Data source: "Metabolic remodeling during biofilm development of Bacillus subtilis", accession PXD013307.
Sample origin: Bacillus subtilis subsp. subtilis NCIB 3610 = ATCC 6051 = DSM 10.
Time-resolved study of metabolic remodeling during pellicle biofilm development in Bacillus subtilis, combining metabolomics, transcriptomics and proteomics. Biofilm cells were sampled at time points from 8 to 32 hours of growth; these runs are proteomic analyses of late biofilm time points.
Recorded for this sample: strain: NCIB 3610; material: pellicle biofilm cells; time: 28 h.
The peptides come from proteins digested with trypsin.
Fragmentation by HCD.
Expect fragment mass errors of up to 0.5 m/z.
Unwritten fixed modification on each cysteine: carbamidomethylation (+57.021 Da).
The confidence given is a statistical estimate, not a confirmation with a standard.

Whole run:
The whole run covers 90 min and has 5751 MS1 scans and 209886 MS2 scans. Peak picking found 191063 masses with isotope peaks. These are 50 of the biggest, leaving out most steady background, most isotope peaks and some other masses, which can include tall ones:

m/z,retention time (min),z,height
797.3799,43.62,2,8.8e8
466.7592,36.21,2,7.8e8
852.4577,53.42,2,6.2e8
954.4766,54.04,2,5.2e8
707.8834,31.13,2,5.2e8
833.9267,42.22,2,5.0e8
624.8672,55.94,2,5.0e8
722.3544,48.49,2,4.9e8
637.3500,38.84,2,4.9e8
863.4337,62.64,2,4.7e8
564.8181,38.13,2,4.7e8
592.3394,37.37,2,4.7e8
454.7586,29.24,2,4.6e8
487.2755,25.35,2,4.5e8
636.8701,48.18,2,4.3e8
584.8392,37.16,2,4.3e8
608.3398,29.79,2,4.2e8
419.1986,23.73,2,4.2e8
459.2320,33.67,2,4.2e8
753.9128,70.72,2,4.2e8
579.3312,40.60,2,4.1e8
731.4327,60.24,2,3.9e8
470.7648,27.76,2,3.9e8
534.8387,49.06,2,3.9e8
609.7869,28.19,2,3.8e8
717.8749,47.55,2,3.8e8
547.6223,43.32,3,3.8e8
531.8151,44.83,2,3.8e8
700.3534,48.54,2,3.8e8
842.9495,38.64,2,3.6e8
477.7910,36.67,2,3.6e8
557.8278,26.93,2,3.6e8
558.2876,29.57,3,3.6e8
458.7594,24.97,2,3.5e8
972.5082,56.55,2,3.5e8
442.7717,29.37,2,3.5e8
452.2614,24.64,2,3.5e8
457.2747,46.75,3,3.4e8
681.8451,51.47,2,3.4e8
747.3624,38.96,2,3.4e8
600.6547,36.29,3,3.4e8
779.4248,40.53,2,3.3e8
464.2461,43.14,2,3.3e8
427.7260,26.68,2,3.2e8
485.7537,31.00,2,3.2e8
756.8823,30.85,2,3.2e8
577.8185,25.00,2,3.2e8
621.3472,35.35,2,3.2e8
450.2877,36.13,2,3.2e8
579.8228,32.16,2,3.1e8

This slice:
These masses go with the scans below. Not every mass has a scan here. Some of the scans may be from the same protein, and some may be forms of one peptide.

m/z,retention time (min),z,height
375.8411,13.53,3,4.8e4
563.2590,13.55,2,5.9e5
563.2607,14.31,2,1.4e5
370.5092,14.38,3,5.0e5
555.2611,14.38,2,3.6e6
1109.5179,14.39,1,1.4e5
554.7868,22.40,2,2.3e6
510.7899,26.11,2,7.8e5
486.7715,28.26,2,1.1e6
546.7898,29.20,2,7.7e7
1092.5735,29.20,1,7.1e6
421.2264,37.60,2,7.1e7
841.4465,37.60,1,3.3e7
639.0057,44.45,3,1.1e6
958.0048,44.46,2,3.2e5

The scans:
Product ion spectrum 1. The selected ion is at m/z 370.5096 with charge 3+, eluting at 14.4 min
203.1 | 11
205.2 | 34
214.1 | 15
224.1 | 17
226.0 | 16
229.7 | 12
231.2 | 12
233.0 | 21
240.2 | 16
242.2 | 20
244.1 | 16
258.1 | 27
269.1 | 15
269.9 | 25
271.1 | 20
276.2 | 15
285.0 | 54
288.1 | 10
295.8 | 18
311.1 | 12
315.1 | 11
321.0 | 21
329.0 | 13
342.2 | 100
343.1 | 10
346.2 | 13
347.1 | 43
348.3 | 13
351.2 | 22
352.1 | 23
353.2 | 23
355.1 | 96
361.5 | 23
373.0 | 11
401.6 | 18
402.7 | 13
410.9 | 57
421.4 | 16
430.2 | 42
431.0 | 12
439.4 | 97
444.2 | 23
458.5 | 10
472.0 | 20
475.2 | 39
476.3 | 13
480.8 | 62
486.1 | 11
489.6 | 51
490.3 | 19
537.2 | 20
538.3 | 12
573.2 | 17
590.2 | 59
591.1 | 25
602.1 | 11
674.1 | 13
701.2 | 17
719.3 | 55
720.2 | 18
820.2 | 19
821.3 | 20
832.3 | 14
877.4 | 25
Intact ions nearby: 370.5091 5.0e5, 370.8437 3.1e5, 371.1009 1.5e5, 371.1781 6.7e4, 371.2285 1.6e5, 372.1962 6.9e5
What it could be: {"MTGTEDKAEK": "99%"}
Source protein: Iron(3+)-hydroxamate-binding protein FhuD (fhuD, P37580)
What each peak is: 233.0 (b2); 276.2 (y2); 295.8 (y5(2+)); 347.1 (y3); 410.9 (y7(2+)); 439.4 (y8(2+)); 475.2 (y4); 476.3 (y4+i); 489.6 (y9(2+)); 590.2 (y5); 591.1 (y5+i); 719.3 (y6); 720.2 (y6+i); 877.4 (y8)

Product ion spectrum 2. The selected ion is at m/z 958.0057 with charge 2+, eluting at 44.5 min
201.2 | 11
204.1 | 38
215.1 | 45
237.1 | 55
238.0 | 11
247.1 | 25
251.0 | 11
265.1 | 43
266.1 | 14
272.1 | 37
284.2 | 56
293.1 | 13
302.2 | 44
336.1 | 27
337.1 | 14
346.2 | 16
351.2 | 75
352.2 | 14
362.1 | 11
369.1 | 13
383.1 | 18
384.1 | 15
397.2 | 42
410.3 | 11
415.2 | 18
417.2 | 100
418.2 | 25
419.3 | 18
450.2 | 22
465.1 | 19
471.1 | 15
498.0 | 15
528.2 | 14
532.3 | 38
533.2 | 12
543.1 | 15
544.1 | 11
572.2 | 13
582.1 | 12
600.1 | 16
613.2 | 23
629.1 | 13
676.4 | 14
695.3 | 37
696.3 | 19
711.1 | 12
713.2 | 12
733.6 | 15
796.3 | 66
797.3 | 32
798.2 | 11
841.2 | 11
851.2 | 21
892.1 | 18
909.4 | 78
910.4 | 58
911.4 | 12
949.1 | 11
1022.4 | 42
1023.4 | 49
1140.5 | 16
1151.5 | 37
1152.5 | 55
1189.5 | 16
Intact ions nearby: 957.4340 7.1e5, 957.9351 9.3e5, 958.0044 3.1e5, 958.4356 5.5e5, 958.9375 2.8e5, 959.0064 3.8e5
What it could be: {"TISIMQTNGKDIYVFGK": "99%"}
Source protein: Iron(3+)-hydroxamate-binding protein FhuD (fhuD, P37580)
What each peak is: 204.1 (y2); 215.1 (b2); 284.2 (b3-18); 302.2 (b3); 351.2 (y3); 352.2 (y3+i); 397.2 (b4-18); 415.2 (b4); 450.2 (y4); 613.2 (y5); 851.2 (y15(2+)); 949.1 (precursor-18(2+)); 1140.5 (y10); 1189.5 (b11)

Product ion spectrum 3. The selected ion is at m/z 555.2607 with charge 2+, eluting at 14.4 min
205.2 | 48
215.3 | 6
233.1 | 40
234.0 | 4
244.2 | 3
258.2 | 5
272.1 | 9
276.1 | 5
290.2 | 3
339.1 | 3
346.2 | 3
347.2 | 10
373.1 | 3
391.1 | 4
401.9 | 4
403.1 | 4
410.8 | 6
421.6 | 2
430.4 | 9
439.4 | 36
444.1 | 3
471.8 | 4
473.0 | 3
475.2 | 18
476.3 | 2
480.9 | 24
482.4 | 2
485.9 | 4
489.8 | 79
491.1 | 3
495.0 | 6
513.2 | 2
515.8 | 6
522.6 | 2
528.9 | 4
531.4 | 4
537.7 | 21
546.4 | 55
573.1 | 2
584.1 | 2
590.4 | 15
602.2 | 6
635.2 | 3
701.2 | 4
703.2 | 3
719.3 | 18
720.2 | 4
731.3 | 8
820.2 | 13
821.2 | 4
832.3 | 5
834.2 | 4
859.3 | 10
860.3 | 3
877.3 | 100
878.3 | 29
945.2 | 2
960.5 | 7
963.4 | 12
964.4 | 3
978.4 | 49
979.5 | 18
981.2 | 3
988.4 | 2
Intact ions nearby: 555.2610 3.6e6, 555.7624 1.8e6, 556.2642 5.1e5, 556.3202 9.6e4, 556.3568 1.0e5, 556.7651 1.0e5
Same neutral mass as scan 1, in a different charge state and at about the same time. Recurring here: scan 1's y2, y3, y4, y5, y6, y8, y8(2+) and y9(2+).
What it could be: {"MTGTEDKAEK": "99%"}
Source protein: Iron(3+)-hydroxamate-binding protein FhuD (fhuD, P37580)
What each peak is: 205.2 (a2); 233.1 (b2); 258.2 (y2-18); 272.1 (b3-18); 276.1 (y2); 290.2 (b3); 347.2 (y3); 373.1 (b4-18); 391.1 (b4); 430.4 (y8-18(2+)); 439.4 (y8(2+)); 475.2 (y4); 476.3 (y4+i); 480.9 (y9-18(2+)); 489.8 (y9(2+)); 546.4 (precursor-18(2+)); 590.4 (y5); 635.2 (b6); 719.3 (y6); 720.2 (y6+i); 820.2 (y7); 821.2 (y7+i); 859.3 (y8-18); 877.3 (y8); 878.3 (y8+i); 960.5 (y9-18); 963.4 (b9); 964.4 (b9+i); 978.4 (y9); 979.5 (y9+i)

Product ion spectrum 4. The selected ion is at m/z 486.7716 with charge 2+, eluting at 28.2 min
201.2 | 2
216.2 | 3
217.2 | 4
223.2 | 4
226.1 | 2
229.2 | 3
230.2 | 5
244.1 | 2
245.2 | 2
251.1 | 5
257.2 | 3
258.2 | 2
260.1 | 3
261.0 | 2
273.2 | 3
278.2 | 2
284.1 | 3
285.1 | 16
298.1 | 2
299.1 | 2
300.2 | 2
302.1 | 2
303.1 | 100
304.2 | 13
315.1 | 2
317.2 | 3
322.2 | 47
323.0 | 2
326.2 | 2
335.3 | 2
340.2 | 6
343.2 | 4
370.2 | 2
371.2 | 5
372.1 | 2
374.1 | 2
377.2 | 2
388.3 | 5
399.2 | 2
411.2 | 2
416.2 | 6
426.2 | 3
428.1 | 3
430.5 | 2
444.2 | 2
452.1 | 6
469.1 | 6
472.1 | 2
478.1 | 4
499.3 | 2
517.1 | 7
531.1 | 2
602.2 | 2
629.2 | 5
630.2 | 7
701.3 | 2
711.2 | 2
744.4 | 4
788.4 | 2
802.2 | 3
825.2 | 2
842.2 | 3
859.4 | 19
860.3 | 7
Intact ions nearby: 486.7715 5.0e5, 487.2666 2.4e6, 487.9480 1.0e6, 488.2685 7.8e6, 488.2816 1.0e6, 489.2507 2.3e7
What it could be: {"LDNIEQLK": "99%"}
Source protein: Iron(3+)-hydroxamate-binding protein FhuD (fhuD, P37580)
What each peak is: 229.2 (b2); 260.1 (y2); 315.1 (a3); 343.2 (b3); 370.2 (y3-18); 371.2 (y3-17); 388.3 (y3); 499.3 (y4-18); 744.4 (y6); 859.4 (y7); 860.3 (y7+i)

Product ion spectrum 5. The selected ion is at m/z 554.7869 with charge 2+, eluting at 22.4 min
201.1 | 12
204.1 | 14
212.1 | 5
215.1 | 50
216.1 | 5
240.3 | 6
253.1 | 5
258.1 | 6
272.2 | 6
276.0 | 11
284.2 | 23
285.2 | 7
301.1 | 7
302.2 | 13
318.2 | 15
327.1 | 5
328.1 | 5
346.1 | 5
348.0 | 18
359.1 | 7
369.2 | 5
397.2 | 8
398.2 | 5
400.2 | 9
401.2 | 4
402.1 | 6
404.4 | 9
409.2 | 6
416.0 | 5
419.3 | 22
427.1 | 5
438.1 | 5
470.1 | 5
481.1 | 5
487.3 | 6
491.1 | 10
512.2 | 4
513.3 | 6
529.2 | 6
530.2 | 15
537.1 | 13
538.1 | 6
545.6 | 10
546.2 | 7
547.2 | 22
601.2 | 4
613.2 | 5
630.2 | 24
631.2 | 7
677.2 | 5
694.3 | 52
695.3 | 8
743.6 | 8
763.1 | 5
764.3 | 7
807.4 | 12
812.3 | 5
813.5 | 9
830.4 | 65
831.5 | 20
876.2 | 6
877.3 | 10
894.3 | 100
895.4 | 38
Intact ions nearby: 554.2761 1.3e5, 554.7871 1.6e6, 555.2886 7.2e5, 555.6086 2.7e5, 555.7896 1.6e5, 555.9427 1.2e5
Compared with scan 2, this peptide measures about 806.44 Da lighter. Recurring here: scan 2's b2, b3 and y2.
What it could be: {"TISIM(ox)QTNGK": "99%"}
Source protein: Iron(3+)-hydroxamate-binding protein FhuD (fhuD, P37580)
What each peak is: 204.1 (y2); 215.1 (b2); 284.2 (b3-18); 301.1 (y3-17); 302.2 (b3); 318.2 (y3); 397.2 (b4-18); 402.1 (y4-17); 404.4 (y7(2+)); 419.3 (y4); 529.2 (y5-18); 530.2 (y5-17); 547.2 (y5); 694.3 (y6); 695.3 (y6+i); 807.4 (y7); 894.3 (y8); 895.4 (y8+i)

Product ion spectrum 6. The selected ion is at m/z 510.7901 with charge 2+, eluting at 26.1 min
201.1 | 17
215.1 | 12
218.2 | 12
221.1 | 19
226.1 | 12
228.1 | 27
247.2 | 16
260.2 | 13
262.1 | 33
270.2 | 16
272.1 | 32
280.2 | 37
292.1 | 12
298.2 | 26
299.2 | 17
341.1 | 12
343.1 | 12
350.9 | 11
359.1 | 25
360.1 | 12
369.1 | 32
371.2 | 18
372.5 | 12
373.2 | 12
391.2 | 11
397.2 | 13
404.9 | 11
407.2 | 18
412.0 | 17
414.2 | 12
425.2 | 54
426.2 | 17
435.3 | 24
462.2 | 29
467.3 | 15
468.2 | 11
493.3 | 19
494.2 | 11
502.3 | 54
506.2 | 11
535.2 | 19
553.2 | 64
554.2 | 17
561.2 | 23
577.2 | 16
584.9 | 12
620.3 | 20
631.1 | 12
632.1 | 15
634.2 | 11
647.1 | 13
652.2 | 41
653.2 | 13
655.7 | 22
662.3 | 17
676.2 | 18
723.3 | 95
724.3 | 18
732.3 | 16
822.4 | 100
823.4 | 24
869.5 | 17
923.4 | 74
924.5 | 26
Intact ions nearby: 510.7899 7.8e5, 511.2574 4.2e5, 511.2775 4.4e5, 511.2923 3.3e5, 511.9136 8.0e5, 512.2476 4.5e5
What it could be: {"PTVAVKYDK": "99%"}
Source protein: Iron(3+)-hydroxamate-binding protein FhuD (fhuD, P37580)
What each peak is: 262.1 (y2); 298.2 (b3); 369.1 (b4); 425.2 (y3); 426.2 (y3+i); 462.2 (y8(2+)); 535.2 (y4-18); 553.2 (y4); 554.2 (y4+i); 652.2 (y5); 653.2 (y5+i); 723.3 (y6); 724.3 (y6+i); 822.4 (y7); 823.4 (y7+i); 923.4 (y8); 924.5 (y8+i)

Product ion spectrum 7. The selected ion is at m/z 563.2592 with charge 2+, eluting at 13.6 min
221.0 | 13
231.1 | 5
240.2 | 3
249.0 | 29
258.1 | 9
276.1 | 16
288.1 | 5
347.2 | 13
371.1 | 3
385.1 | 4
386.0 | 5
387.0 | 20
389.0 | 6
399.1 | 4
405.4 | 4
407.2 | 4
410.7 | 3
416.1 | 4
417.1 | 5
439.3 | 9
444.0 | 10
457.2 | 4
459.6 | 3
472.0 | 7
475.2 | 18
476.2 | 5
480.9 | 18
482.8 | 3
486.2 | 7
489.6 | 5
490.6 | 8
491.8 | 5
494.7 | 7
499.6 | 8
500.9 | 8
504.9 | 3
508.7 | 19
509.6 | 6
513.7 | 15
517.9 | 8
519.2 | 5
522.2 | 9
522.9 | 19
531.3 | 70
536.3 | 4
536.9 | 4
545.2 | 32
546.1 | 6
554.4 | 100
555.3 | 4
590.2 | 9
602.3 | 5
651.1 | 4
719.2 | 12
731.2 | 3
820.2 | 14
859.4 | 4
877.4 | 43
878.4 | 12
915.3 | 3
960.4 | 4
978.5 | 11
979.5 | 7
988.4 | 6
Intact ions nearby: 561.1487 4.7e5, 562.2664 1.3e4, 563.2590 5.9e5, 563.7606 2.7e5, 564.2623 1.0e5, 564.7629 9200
Against scan 1, this peptide measures about 16.00 Da heavier. Shared peaks include scan 1's y2, y3, y4, y5, y6, y8 and y8(2+). Moved by the same mass: scan 1's b2 to 249.0.
What it could be: {"M(ox)TGTEDKAEK": "99%"}
Source protein: Iron(3+)-hydroxamate-binding protein FhuD (fhuD, P37580)
What each peak is: 221.0 (a2); 231.1 (b2-18); 249.0 (b2); 258.1 (y2-18); 276.1 (y2); 288.1 (b3-18); 347.2 (y3); 389.0 (b4-18); 407.2 (b4); 439.3 (y8(2+)); 457.2 (y4-18); 475.2 (y4); 476.2 (y4+i); 536.3 (b5); 554.4 (precursor-18(2+)); 590.2 (y5); 651.1 (b6); 719.2 (y6); 820.2 (y7); 859.4 (y8-18); 877.4 (y8); 878.4 (y8+i); 960.4 (y9-18); 978.5 (y9)

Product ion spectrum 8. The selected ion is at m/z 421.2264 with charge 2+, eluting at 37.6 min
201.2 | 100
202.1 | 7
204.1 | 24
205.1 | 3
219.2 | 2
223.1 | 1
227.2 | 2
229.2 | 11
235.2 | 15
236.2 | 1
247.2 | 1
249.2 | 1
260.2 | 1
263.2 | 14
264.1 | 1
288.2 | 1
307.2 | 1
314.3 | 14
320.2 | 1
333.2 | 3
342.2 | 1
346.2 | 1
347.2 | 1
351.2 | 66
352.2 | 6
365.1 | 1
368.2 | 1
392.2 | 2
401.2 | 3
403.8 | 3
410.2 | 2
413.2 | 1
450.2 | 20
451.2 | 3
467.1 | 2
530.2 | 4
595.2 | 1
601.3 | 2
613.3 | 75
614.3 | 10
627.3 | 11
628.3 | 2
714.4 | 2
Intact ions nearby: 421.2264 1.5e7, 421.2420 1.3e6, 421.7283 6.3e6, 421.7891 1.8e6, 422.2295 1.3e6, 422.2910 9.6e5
Against scan 2, this peptide measures about 1073.56 Da lighter. Recurring here: that scan's y2, y3, y4 and y5.
What it could be: {"DIYVFGK": "95%"}
Source protein: Iron(3+)-hydroxamate-binding protein FhuD (fhuD, P37580)
What each peak is: 201.2 (a2); 204.1 (y2); 229.2 (b2); 333.2 (y3-18); 351.2 (y3); 352.2 (y3+i); 392.2 (b3); 450.2 (y4); 451.2 (y4+i); 613.3 (y5); 614.3 (y5+i)

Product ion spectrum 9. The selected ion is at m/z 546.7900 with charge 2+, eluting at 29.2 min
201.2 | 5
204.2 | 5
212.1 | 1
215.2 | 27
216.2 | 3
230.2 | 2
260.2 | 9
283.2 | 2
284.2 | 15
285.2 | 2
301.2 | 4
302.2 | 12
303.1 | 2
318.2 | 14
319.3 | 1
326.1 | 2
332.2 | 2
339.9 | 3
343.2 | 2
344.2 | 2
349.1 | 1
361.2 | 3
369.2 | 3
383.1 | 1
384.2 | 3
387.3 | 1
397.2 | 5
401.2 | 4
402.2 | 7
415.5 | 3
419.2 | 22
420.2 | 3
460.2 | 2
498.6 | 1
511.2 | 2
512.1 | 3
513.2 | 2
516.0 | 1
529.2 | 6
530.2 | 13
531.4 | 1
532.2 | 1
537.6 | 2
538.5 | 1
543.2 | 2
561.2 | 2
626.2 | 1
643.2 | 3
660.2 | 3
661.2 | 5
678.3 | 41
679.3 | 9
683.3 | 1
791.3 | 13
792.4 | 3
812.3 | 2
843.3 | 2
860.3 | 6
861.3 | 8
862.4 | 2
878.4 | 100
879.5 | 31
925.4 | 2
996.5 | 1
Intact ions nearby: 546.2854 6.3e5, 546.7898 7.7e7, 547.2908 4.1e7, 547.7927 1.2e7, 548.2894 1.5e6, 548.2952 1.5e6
Relative to scan 5, the neutral mass is about 15.99 Da lighter. Recurring here: scan 5's b2, b3, y2, y3 and y4. Shifted by that mass: scan 5's y6 to 678.3, y7 to 791.3, y8 to 878.4.
What it could be: {"TISIMQTNGK": "99%"}
Source protein: Iron(3+)-hydroxamate-binding protein FhuD (fhuD, P37580)
What each peak is: 204.2 (y2); 215.2 (b2); 284.2 (b3-18); 301.2 (y3-17); 302.2 (b3); 318.2 (y3); 397.2 (b4-18); 401.2 (y4-18); 402.2 (y4-17); 419.2 (y4); 420.2 (y4+i); 530.2 (y5-17); 531.4 (y5-17+i); 660.2 (y6-18); 678.3 (y6); 679.3 (y6+i); 791.3 (y7); 792.4 (y7+i); 861.3 (y8-17); 862.4 (y8-17+i); 878.4 (y8); 879.5 (y8+i)

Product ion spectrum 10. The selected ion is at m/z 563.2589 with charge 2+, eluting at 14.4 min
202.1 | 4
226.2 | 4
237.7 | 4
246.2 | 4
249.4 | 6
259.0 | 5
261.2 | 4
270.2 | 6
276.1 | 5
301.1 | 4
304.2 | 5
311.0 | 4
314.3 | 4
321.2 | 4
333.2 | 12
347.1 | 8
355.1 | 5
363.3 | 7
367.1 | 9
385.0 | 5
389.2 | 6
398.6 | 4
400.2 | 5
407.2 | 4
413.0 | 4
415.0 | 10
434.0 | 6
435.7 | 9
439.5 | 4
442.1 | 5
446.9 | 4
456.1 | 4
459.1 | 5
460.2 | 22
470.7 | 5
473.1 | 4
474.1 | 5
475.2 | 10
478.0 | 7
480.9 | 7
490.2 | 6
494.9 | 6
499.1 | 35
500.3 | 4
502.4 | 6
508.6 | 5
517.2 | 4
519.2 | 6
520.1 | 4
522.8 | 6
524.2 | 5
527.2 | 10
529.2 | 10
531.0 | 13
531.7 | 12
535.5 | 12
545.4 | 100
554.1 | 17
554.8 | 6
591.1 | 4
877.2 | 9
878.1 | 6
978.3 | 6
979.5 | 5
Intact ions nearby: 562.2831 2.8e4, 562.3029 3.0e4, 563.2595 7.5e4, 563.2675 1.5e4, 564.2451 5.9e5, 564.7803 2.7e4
The same precursor as scan 7. Shared peaks include scan 7's b4, y2, y3, y4, y8 and y9.
What it could be: {"M(ox)TGTEDKAEK": "90%"}
Source protein: Iron(3+)-hydroxamate-binding protein FhuD (fhuD, P37580)
What each peak is: 259.0 (y2-17); 276.1 (y2); 347.1 (y3); 389.2 (b4-18); 407.2 (b4); 475.2 (y4); 554.1 (precursor-18(2+)); 877.2 (y8); 878.1 (y8+i); 978.3 (y9)

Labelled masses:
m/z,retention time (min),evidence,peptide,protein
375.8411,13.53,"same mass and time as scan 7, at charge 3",M(ox)TGTEDKAEK,fhuD
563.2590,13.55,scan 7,M(ox)TGTEDKAEK,fhuD
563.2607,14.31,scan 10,M(ox)TGTEDKAEK,fhuD
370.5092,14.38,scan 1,MTGTEDKAEK,fhuD
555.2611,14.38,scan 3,MTGTEDKAEK,fhuD
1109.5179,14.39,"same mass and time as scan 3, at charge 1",MTGTEDKAEK,fhuD
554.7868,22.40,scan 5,TISIM(ox)QTNGK,fhuD
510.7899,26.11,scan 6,PTVAVKYDK,fhuD
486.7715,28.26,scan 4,LDNIEQLK,fhuD
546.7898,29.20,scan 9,TISIMQTNGK,fhuD
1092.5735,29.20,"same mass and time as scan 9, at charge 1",TISIMQTNGK,fhuD
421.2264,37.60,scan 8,DIYVFGK,fhuD
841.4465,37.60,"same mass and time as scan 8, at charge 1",DIYVFGK,fhuD
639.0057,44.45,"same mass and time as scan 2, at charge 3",TISIMQTNGKDIYVFGK,fhuD
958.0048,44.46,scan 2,TISIMQTNGKDIYVFGK,fhuD

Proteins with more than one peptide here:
- Scans 1, 2, 3, 4, 5, 6, 7, 8, 9 and 10: 6 peptides of Iron(3+)-hydroxamate-binding protein FhuD (fhuD, P37580). These scans cover residues 137-153, 158-167 and 191-207 of its 315 residues.